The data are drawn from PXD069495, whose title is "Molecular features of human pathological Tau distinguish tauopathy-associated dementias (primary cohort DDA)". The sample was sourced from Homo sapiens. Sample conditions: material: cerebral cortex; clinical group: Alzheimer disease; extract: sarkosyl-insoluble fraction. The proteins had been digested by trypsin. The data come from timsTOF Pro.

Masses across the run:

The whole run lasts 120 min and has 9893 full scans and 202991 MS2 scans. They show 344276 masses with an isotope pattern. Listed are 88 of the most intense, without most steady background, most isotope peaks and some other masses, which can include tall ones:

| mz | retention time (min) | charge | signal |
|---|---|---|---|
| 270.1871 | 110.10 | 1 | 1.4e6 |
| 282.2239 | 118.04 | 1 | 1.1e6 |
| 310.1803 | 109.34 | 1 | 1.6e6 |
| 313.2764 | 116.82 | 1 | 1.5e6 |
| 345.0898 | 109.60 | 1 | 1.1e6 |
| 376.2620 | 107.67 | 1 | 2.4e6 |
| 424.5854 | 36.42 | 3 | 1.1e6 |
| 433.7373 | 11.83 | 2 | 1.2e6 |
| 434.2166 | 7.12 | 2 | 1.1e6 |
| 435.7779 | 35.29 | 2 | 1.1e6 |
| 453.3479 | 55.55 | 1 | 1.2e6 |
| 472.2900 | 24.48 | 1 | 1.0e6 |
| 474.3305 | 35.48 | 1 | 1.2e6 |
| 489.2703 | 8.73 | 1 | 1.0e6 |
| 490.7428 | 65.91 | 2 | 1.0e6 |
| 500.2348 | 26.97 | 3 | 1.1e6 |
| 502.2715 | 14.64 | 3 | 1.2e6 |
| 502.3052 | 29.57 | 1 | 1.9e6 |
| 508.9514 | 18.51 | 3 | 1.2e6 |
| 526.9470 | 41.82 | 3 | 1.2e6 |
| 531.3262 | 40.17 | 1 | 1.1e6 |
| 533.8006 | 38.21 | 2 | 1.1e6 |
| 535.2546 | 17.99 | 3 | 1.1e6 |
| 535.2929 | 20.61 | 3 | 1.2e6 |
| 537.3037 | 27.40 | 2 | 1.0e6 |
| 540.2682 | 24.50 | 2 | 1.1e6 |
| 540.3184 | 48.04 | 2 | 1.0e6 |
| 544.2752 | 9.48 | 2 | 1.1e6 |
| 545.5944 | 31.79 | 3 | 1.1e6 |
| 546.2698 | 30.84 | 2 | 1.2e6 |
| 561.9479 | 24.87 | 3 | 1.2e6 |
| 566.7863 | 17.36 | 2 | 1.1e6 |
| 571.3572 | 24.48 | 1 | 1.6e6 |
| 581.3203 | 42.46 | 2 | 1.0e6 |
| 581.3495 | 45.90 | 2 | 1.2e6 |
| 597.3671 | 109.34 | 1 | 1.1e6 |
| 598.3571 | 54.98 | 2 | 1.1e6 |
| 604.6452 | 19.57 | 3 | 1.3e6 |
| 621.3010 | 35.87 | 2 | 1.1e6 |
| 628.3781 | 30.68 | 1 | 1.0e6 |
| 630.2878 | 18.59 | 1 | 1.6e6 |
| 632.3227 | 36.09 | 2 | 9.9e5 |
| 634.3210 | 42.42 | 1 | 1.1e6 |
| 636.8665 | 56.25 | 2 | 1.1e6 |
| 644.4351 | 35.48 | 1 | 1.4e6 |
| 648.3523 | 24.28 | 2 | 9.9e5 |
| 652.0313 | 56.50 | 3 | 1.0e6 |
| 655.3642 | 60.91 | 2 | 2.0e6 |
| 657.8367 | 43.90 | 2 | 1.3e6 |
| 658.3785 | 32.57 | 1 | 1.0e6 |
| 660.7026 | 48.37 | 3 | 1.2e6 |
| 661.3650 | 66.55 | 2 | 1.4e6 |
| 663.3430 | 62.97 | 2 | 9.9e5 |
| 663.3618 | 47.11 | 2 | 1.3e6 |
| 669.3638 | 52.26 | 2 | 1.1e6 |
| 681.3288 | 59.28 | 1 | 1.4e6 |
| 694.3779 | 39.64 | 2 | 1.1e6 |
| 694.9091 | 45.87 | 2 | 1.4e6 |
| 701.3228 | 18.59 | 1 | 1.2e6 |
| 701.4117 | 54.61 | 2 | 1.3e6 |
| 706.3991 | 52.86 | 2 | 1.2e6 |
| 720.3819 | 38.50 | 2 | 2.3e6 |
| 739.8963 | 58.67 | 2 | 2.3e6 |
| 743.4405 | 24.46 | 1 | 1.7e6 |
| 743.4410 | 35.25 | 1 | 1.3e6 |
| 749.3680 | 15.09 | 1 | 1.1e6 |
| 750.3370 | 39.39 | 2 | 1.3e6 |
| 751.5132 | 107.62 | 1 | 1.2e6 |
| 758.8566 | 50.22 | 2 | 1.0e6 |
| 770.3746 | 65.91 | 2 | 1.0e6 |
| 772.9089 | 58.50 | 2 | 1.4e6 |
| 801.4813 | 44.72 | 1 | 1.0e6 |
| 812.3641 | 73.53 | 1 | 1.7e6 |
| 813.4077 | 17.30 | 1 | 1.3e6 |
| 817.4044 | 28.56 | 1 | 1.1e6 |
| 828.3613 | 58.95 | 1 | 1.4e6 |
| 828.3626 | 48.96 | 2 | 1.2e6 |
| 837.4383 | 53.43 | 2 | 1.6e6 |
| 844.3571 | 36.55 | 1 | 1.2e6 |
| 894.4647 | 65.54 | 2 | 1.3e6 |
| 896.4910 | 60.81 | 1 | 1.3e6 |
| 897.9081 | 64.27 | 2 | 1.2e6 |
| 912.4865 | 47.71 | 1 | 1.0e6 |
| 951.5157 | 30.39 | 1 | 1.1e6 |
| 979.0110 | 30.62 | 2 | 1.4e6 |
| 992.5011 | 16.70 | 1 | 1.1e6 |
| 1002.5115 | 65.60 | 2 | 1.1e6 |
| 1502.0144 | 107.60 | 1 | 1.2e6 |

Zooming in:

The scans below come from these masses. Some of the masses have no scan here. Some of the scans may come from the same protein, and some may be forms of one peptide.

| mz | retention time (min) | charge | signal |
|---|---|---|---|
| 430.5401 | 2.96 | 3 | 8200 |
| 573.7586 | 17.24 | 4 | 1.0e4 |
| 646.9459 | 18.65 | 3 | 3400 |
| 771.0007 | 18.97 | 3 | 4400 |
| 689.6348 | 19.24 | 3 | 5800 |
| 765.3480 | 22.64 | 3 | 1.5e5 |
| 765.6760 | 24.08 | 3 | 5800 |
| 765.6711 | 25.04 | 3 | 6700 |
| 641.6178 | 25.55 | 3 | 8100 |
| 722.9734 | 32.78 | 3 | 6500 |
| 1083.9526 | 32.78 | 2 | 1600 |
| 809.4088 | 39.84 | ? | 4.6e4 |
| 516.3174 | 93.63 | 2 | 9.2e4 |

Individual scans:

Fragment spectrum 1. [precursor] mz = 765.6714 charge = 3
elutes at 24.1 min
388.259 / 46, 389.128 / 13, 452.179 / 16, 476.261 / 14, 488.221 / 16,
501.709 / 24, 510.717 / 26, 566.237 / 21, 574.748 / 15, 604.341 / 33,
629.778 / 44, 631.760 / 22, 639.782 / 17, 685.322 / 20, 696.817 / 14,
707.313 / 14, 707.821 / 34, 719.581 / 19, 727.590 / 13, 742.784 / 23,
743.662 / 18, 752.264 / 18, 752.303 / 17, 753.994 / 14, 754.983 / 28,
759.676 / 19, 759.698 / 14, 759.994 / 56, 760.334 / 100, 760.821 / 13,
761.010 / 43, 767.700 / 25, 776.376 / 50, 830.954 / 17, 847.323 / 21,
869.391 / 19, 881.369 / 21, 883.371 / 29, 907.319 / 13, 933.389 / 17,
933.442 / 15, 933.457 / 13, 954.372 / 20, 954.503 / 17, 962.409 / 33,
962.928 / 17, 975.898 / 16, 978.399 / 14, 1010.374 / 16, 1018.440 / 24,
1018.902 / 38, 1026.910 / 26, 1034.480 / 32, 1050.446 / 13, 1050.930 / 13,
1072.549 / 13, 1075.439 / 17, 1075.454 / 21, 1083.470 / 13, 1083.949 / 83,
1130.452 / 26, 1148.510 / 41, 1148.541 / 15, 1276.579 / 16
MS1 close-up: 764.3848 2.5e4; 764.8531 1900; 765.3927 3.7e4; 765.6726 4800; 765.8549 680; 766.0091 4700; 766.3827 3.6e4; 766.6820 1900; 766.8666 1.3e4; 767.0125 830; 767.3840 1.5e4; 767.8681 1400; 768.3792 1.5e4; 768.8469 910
Marked peaks:
y4 388.259
int. GDTD 389.128
y11-NH3++ 566.237
y11++ 574.748
y6 604.341
b11++ 631.760
y13++ 707.821
p-H2O+++ 759.676
p-NH3+++ 759.994
p-NH3+++ 13C 760.334
y8 776.376
b8 881.369
b17++ 954.372
y18++ 962.409
b9 1018.440
y20-NH3++ 1075.439
y20++ 1083.949
b10-NH3 1130.452
y11 1148.510
Call: KDQGGYTMHQ[+0.9840]DQEGDTDAGLK
P(correct): 0.65
Also possible: KDQ[+0.9840]GGYTMHQDQEGDTDAGLK (prob. 0.10)

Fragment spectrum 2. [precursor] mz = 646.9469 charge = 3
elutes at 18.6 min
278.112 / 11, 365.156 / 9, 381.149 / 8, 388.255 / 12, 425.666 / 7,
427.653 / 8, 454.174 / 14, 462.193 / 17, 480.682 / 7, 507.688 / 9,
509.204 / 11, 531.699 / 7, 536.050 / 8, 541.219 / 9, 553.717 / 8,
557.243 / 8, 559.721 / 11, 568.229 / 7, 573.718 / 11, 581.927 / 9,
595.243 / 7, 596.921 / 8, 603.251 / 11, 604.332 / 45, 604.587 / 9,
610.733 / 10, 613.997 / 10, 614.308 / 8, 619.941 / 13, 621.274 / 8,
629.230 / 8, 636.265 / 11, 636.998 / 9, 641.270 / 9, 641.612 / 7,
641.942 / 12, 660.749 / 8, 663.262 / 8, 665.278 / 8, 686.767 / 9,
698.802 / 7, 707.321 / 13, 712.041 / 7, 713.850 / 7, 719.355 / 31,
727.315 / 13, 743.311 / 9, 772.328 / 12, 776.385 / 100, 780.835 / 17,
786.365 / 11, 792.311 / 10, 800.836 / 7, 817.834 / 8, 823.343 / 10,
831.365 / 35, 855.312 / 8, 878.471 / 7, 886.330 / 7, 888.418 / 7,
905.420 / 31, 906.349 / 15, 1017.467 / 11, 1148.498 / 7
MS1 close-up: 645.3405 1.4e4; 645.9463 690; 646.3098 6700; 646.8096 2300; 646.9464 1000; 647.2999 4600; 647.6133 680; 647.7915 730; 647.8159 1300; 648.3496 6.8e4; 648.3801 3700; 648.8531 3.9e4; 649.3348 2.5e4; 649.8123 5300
Marked peaks:
b3 278.112
y4 388.255
b10-NH3++ 573.718
y6 604.332
b11++ 610.733
p-NH3+++ 641.270
b6 663.262
y13-NH3++ 698.802
y13++ 707.321
y7 719.355
b7-CH4SO 727.315
y14-NH3++ 772.328
y8 776.385
y14++ 780.835
y15++ 831.365
y9 905.420
b8 906.349
y11 1148.498
Call: GGYTM[+15.9949]HQDQEGDTDAGLK
P(correct): 0.99

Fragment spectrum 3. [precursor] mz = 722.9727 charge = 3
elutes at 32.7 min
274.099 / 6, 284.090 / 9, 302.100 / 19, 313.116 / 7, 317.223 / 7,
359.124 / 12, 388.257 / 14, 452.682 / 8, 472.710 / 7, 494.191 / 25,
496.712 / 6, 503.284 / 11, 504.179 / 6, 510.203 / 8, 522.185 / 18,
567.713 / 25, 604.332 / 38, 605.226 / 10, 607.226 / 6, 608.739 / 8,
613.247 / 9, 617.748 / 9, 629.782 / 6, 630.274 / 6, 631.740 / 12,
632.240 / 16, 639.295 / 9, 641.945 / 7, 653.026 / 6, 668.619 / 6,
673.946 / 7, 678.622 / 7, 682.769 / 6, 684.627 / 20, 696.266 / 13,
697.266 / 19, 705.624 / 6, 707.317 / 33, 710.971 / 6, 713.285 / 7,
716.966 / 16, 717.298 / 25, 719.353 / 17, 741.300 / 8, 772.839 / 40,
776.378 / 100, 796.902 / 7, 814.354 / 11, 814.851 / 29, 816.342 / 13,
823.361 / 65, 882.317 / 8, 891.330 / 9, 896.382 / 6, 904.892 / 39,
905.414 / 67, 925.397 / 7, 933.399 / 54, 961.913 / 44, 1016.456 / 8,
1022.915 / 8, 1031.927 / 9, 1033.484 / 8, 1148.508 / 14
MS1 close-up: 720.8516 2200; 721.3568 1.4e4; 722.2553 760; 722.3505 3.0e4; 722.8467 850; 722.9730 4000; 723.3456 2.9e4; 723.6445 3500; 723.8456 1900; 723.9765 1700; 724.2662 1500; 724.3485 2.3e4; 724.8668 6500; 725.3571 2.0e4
Compared with scan 2, the neutral mass is about 228.08 Da heavier. Shared peaks include that scan's y4, y6, y7, y8, y9, y11 and y13++. Moved by the same mass: scan 2's b6 to 891.330 (b8 here).
Marked peaks:
a3 274.099
b3-H2O 284.090
b3 302.100
y3 317.223
b4 359.124
y4 388.257
a5 494.191
y5 503.284
b5-H2O 504.179
b9++ 510.203
b5 522.185
b10++ 567.713
y6 604.332
b6-H2O 605.226
y12-H2O++ 629.782
y12-NH3++ 630.274
b11++ 631.740
b11++ 13C 632.240
y19+++ 684.627
b12++ 696.266
y13++ 707.317
p-H2O+++ 716.966
p-NH3+++ 717.298
y7 719.353
y14++ 772.839
y8 776.378
y15-H2O++ 814.354
y15-NH3++ 814.851
y15++ 823.361
b8 891.330
y16-NH3++ 896.382
y16++ 904.892
y9 905.414
y17++ 933.399
y18++ 961.913
y10-NH3 1016.456
y10 1033.484
y11 1148.508
Call: DQ[+0.9840]GGYTMHQDQEGDTDAGLK
P(correct): 0.98

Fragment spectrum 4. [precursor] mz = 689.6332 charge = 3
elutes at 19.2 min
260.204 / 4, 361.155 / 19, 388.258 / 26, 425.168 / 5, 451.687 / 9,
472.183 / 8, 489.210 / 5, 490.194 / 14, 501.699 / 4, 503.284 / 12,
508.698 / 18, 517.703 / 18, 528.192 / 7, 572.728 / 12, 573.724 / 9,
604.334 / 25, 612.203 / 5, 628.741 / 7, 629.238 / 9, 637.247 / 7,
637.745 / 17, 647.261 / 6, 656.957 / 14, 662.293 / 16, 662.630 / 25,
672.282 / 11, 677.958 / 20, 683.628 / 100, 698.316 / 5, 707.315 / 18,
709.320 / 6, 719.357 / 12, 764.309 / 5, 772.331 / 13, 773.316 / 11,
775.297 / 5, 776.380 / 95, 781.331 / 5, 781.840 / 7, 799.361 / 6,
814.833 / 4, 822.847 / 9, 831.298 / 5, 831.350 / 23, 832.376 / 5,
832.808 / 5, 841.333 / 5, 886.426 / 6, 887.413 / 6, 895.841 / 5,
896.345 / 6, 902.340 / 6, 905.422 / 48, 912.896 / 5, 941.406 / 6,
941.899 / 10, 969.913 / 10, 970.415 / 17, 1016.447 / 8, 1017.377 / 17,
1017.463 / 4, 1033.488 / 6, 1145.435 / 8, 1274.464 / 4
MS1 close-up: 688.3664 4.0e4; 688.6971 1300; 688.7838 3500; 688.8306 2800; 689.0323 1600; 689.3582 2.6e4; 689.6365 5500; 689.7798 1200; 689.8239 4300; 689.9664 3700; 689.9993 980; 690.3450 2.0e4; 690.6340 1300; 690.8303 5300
Against scan 2, the neutral mass is about 128.06 Da heavier. Recurring here: that scan's y4, y6, y7, y8, y9, y13++ and y15++.
Marked peaks:
y4 388.258
b5-H2O 489.210
b5-NH3 490.194
y5 503.284
b9-H2O++ 508.698
b9++ 517.703
int. M[+15.9949]HQD 528.192
b10-H2O++ 572.728
y6 604.334
b11-H2O++ 637.247
b11-NH3++ 637.745
p-H2O+++ 683.628
y13-H2O++ 698.316
y13++ 707.315
y7 719.357
y14-NH3++ 772.331
b7-H2O 773.316
y8 776.380
y15-CH4SO++ 799.361
y15-NH3++ 822.847
b15-H2O++ 831.298
y15++ 831.350
y9-H2O 887.413
b17-NH3++ 895.841
b17-NH3++ 13C 896.345
b8-NH3 902.340
y9 905.422
y16++ 912.896
y17++ 941.406
y17++ 13C 941.899
y18++ 969.913
y18++ 13C 970.415
y10-NH3 1016.447
b9-NH3 1017.377
y10 1033.488
b10-NH3 1145.435
b11-NH3 1274.464
Call: QGGYTM[+15.9949]HQDQEGDTDAGLK
P(correct): 0.99

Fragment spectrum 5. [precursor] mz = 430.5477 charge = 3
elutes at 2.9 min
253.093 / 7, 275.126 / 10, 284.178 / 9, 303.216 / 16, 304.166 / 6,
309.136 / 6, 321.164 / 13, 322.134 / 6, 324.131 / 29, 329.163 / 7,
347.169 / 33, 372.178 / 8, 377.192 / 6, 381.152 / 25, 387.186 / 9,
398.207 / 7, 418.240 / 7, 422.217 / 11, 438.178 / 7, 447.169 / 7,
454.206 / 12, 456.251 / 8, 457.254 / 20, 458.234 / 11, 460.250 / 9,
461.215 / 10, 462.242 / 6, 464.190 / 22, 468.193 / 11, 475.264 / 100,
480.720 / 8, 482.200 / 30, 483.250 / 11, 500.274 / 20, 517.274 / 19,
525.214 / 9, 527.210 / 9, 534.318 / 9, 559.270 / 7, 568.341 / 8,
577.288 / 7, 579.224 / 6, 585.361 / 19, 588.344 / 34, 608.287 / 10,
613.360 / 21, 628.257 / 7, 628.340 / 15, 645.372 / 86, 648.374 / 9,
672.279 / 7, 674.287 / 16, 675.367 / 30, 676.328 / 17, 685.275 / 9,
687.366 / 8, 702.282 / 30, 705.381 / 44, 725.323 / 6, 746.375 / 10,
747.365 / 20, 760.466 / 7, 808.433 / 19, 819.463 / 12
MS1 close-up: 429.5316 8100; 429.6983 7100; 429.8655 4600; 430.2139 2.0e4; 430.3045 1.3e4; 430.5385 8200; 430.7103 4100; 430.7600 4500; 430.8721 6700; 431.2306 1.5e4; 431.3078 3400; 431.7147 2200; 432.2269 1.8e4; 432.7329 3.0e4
Marked peaks:
b2 253.093
y2 303.216
b3 324.131
b4 381.152
y3 418.240
a5 454.206
y4-H2O 457.254
y4-NH3 458.234
b5-H2O 464.190
y4 475.264
b5 482.200
y5 588.344
y6-NH3 628.340
y6 645.372
a7 674.287
b7 702.282
y7 808.433
Call: DHAGTYGLGDRK
P(correct): 0.99

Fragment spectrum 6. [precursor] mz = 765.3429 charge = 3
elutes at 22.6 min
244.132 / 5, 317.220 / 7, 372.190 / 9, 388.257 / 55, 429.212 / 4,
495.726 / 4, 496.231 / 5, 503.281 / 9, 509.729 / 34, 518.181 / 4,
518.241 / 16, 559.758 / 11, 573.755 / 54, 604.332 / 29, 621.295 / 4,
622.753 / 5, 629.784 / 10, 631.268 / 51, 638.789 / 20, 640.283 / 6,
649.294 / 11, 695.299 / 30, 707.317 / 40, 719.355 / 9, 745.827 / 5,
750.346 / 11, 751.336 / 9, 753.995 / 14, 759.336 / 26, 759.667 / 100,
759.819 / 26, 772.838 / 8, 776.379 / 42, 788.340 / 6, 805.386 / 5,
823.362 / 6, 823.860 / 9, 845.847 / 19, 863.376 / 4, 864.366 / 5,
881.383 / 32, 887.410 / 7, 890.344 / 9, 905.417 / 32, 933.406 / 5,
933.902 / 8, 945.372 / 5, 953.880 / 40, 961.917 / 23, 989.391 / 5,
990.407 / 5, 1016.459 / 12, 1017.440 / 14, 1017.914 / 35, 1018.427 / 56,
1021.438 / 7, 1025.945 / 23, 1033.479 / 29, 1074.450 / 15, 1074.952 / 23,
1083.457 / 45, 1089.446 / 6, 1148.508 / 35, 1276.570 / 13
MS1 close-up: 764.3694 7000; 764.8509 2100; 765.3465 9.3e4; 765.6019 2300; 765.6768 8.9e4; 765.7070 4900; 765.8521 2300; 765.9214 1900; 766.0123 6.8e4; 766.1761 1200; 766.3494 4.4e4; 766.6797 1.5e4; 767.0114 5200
Against scan 3, the neutral mass is about 127.11 Da heavier. Recurring here: that scan's y9, y10, y11, y13++, y14++, y15++, y17++ and y18++. Moved by the same mass, divided by the ion's charge: scan 3's b3 to 429.212 (b4 here), b5 to 649.294 (b6 here), b9++ to 573.755 (b10++ here), b10++ to 631.268 (b11++ here), b11++ to 695.299 (b12++ here).
Marked peaks:
b2 244.132
y3 317.220
b3 372.190
y4 388.257
b4 429.212
y5 503.281
b9++ 509.729
b10++ 573.755
y6 604.332
b11-NH3++ 622.753
y12-H2O++ 629.784
b11++ 631.268
y12++ 638.789
b6 649.294
b12++ 695.299
y13++ 707.317
y7 719.355
b7 750.346
p-H2O+++ 759.336
p-NH3+++ 759.667
b13++ 759.819
y14++ 772.838
y8 776.379
b14++ 788.340
y15++ 823.362
y15++ 13C 823.860
b15++ 845.847
b8-H2O 863.376
b8-NH3 864.366
b8 881.383
y9-H2O 887.410
y9 905.417
y17++ 933.406
y17++ 13C 933.902
b17-NH3++ 945.372
b17++ 953.880
y18++ 961.917
b18++ 989.391
y10-NH3 1016.459
y19-NH3++ 1017.440
b19++ 1017.914
y19++ 1025.945
y10 1033.479
b20++ 1074.450
y20-NH3++ 1074.952
y20++ 1083.457
y11 1148.508
y12 1276.570
Call: KDQGGYTMHQDQEGDTDAGLK
P(correct): 0.99

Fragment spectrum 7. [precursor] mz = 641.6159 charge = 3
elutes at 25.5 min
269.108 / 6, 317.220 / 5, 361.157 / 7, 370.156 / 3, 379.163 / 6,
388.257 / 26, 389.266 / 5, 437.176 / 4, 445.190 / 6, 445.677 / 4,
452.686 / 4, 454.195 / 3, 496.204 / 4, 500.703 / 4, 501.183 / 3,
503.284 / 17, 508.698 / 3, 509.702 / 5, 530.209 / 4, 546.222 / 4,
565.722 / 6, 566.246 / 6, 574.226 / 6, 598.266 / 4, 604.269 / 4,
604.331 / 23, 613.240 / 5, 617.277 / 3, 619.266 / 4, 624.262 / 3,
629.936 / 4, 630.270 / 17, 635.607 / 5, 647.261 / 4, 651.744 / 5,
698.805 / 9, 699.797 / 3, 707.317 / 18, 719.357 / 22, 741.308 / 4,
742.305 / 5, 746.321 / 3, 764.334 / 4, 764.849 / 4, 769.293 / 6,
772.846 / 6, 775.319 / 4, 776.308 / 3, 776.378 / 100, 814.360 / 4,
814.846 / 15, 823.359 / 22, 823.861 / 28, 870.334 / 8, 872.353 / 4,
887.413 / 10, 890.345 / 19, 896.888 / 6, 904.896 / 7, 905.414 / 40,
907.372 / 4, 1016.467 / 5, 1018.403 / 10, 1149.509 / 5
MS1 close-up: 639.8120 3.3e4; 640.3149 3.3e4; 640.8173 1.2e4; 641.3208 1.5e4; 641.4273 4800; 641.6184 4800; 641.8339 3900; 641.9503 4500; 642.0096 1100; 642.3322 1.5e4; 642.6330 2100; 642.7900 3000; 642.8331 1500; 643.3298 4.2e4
Against scan 2, this peptide measures about 15.99 Da lighter. The peaks in common include scan 2's y4, y6, y7, y8, y9 and y13++. Shifted by that mass, divided by the ion's charge: that scan's b6 to 647.261, b8 to 890.345, y14++ to 772.846, y15++ to 823.359.
Marked peaks:
int. MH 269.108
y3 317.220
int. TMH 370.156
b4 379.163
y4 388.257
b8++ 445.677
b9-H2O++ 500.703
y5 503.284
b9++ 509.702
b10-NH3++ 565.722
y11-NH3++ 566.246
b10++ 574.226
y6 604.331
a6 619.266
y12-NH3++ 630.270
p-H2O+++ 635.607
b6 647.261
b12-NH3++ 651.744
y13-NH3++ 698.805
y13++ 707.317
y7 719.357
y14-NH3++ 764.334
y14++ 772.846
b7 775.319
y8 776.378
y15-H2O++ 814.360
y15-NH3++ 814.846
y15++ 823.359
y15++ 13C 823.861
y9-H2O 887.413
b8 890.345
y16++ 904.896
y9 905.414
y10-NH3 1016.467
b9 1018.403
Call: GGYTMHQDQEGDTDAGLK
P(correct): 0.99

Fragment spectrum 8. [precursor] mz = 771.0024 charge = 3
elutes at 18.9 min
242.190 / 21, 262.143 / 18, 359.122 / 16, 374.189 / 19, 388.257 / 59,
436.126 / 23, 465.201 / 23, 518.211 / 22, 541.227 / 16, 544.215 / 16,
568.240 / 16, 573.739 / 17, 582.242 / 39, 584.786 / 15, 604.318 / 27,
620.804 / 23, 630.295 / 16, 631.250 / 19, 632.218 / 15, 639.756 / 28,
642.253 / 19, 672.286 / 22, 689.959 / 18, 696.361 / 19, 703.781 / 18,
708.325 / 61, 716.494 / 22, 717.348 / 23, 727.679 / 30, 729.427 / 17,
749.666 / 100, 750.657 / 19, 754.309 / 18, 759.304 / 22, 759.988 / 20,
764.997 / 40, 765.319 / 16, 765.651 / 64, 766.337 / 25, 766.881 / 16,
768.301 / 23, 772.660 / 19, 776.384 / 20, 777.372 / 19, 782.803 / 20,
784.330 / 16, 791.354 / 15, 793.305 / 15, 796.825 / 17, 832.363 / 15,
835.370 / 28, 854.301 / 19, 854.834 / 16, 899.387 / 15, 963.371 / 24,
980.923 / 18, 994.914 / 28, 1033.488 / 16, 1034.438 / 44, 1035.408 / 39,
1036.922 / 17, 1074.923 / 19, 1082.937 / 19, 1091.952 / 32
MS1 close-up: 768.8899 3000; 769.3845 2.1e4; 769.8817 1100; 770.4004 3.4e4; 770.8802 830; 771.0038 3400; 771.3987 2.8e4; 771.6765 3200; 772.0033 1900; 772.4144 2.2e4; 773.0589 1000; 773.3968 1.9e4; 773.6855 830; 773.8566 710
Compared with scan 6, the neutral mass is about 16.98 Da heavier. The peaks in common include that scan's y4, y6, y8 and y10. Moved by the same mass, divided by the ion's charge: scan 6's b9++ to 518.211, b10++ to 582.242, b11++ to 639.756, b12++ to 703.781, b13++ to 768.301.
Marked peaks:
y4 388.257
b9++ 518.211
b10-NH3++ 573.739
b10++ 582.242
y6 604.318
b11-NH3++ 631.250
b11++ 639.756
y19+++ 689.959
b12++ 703.781
p-CH4SO+++ 749.666
b13-H2O++ 759.304
p-H2O+++ 764.997
p-NH3+++ 765.319
b13++ 768.301
y8 776.384
b14++ 796.825
y10 1033.488
y19++ 1034.438
b9 1035.408
b20++ 1082.937
y20++ 1091.952
Call: KDQ[+0.9840]GGYTM[+15.9949]HQDQEGDTDAGLK
P(correct): 0.80
Also possible: KDQGGYTM[+15.9949]HQ[+0.9840]DQEGDTDAGLK (prob. 0.05)

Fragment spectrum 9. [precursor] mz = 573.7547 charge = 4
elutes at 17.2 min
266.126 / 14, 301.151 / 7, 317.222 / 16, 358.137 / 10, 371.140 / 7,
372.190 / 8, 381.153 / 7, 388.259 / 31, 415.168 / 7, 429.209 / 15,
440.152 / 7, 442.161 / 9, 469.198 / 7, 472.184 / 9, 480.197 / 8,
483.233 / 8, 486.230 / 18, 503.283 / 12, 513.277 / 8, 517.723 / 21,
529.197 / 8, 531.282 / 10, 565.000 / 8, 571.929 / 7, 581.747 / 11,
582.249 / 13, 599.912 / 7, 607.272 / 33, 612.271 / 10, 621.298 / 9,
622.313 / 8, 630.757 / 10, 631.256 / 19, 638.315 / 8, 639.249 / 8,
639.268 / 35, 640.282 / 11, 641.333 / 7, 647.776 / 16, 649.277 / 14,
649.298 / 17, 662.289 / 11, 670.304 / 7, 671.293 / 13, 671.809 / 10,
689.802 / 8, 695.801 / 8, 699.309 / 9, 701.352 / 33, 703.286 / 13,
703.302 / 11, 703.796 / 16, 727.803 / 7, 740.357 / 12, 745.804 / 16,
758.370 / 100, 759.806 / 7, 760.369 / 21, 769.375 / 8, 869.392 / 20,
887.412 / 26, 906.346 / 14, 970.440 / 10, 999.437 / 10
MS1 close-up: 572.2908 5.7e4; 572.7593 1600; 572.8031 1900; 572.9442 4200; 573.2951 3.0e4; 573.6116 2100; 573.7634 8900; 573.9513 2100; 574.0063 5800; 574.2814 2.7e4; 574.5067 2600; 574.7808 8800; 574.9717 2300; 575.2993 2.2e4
Against scan 6, the neutral mass is about 2.02 Da lighter. Recurring here: that scan's b3, b4, b6, y3, y4 and y5.
Marked peaks:
int. HQ 266.126
y3 317.222
int. DQGG 358.137
b3 372.190
int. HQD 381.153
y4 388.259
b4 429.209
b12+++ 469.198
b5 486.230
y5 503.283
b9++ 517.723
b10++ 581.747
b10++ 13C 582.249
a6 621.298
b11-NH3++ 630.757
b11++ 639.268
b6 649.298
y13-NH3++ 689.802
y7 701.352
b12++ 703.286
y8-H2O 740.357
y8 758.370
y9-H2O 869.392
y9 887.412
b9-CH4SO 970.440
Call: KDQGGYTM[+15.9949]HQDQEGDT[-18.0106]DAGLK
P(correct): 0.50
Also possible: KDQGGYTM[+15.9949]HQDQEGD[-18.0106]TDAGLK (prob. 0.35)

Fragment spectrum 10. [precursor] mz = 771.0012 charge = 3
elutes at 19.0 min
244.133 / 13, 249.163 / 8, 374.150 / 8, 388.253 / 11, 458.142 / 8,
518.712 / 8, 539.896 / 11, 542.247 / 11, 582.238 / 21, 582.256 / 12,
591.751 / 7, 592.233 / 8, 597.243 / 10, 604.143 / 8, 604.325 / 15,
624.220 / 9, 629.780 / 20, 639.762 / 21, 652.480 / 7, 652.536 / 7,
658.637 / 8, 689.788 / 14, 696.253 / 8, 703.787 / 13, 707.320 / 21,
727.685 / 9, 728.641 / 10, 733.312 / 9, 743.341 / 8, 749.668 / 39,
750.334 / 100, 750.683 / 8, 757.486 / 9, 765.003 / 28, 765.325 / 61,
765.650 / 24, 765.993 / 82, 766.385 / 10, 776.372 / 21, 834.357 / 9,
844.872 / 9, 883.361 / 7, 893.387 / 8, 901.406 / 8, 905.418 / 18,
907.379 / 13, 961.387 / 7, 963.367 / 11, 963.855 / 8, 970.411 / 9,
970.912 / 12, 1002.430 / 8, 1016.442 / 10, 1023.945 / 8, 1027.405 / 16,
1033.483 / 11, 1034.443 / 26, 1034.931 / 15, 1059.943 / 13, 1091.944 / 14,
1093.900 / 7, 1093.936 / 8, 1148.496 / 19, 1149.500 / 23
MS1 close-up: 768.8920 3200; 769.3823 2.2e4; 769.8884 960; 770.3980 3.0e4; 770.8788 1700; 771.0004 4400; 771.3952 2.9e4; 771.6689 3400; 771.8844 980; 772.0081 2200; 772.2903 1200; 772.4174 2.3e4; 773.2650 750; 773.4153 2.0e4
Compared with scan 6, this peptide measures about 16.97 Da heavier. The peaks in common include scan 6's b2, y4, y6, y8, y9, y10, y11 and y13++. Shifted by that mass, divided by the ion's charge: scan 6's b10++ to 582.238, b11++ to 639.762, b12++ to 703.787, y19++ to 1034.443, y20++ to 1091.944.
Marked peaks:
b2 244.133
y4 388.253
b10++ 582.238
y6 604.325
y12-H2O++ 629.780
b11++ 639.762
b12++ 703.787
y13++ 707.320
b7-H2O 733.312
p-CH4SO+++ 749.668
p-H2O+++ 765.003
p-NH3+++ 765.325
y8 776.372
b8-CH4SO 834.357
y9 905.418
y18-NH3++ 961.387
y19-CH4SO++ 1002.430
y10-NH3 1016.442
y10 1033.483
y19++ 1034.443
y20-CH4SO++ 1059.943
y20++ 1091.944
y11 1148.496
y11 13C 1149.500
Call: KDQ[+0.9840]GGYTM[+15.9949]HQDQEGDTDAGLK
P(correct): 0.55
Also possible: KDQGGYTM[+15.9949]HQ[+0.9840]DQEGDTDAGLK (prob. 0.20)

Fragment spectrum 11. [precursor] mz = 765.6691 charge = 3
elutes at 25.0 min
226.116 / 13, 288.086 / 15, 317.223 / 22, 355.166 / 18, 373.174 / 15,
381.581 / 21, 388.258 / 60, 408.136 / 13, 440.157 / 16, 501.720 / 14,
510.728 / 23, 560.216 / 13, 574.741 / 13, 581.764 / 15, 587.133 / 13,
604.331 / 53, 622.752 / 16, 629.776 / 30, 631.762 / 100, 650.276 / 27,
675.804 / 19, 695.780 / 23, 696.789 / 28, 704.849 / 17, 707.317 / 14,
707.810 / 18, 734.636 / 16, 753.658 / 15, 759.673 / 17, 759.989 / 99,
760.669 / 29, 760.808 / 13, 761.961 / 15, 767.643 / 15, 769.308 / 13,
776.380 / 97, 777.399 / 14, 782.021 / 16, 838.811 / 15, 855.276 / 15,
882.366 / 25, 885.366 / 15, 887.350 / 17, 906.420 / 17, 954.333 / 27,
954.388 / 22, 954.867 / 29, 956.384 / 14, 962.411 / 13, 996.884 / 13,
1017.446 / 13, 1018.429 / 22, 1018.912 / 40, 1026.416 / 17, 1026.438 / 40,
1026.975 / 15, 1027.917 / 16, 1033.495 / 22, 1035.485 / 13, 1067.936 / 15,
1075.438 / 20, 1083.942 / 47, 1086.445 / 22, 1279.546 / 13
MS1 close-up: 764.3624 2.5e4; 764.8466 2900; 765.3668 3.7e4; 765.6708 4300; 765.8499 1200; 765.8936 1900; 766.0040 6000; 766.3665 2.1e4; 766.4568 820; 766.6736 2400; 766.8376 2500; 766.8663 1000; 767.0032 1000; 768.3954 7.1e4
Against scan 6, this peptide measures about 0.98 Da heavier. Recurring here: that scan's y3, y4, y6, y8, y10 and y13++. Shifted by that mass, divided by the ion's charge: scan 6's b3 to 373.174, b6 to 650.276, b8 to 882.366, b11++ to 631.762, b12++ to 695.780.
Marked peaks:
b2-H2O 226.116
y3 317.223
b3-H2O 355.166
b3 373.174
y4 388.258
y6 604.331
b11-H2O++ 622.752
y12-H2O++ 629.776
b11++ 631.762
b6 650.276
b12++ 695.780
y13++ 707.317
p-H2O+++ 759.673
p-NH3+++ 759.989
y8 776.380
b8 882.366
b17++ 954.388
y19-H2O++ 1017.446
y19++ 1026.438
y10 1033.495
y20-NH3++ 1075.438
y20++ 1083.942
Call: KDQ[+0.9840]GGYTMHQDQEGDTDAGLK
P(correct): 0.75
Also possible: KDQGGYTMHQ[+0.9840]DQEGDTDAGLK (prob. 0.15)

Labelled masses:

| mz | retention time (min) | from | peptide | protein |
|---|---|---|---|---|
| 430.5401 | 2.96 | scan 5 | DHAGTYGLGDRK | MAPT |
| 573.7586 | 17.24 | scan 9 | KDQGGYTM[+15.9949]HQDQEGDT[-18.0106]DAGLK (site uncertain) | MAPT |
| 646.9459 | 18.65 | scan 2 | GGYTM[+15.9949]HQDQEGDTDAGLK | MAPT |
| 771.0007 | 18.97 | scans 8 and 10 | KDQ[+0.9840]GGYTM[+15.9949]HQDQEGDTDAGLK (site uncertain) | MAPT |
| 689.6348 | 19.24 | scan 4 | QGGYTM[+15.9949]HQDQEGDTDAGLK | MAPT |
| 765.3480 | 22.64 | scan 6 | KDQGGYTMHQDQEGDTDAGLK | MAPT |
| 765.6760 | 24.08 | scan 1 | KDQGGYTMHQ[+0.9840]DQEGDTDAGLK (uncertain) | MAPT, if the peptide is right |
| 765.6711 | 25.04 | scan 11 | KDQ[+0.9840]GGYTMHQDQEGDTDAGLK (site uncertain) | MAPT |
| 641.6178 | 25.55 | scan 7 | GGYTMHQDQEGDTDAGLK | MAPT |
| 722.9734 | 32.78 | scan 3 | DQ[+0.9840]GGYTMHQDQEGDTDAGLK | MAPT |
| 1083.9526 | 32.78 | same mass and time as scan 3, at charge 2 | DQ[+0.9840]GGYTMHQDQEGDTDAGLK | MAPT |
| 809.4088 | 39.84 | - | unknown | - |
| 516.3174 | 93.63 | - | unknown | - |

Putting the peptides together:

- Scans 2, 3, 4, 5, 6, 7, 8, 9 and 11: 5 peptides of Microtubule-associated protein tau (MAPT, P10636). These scans cover residues 13-44 of its 758 residues. Scans 1 and 10 may belong here too.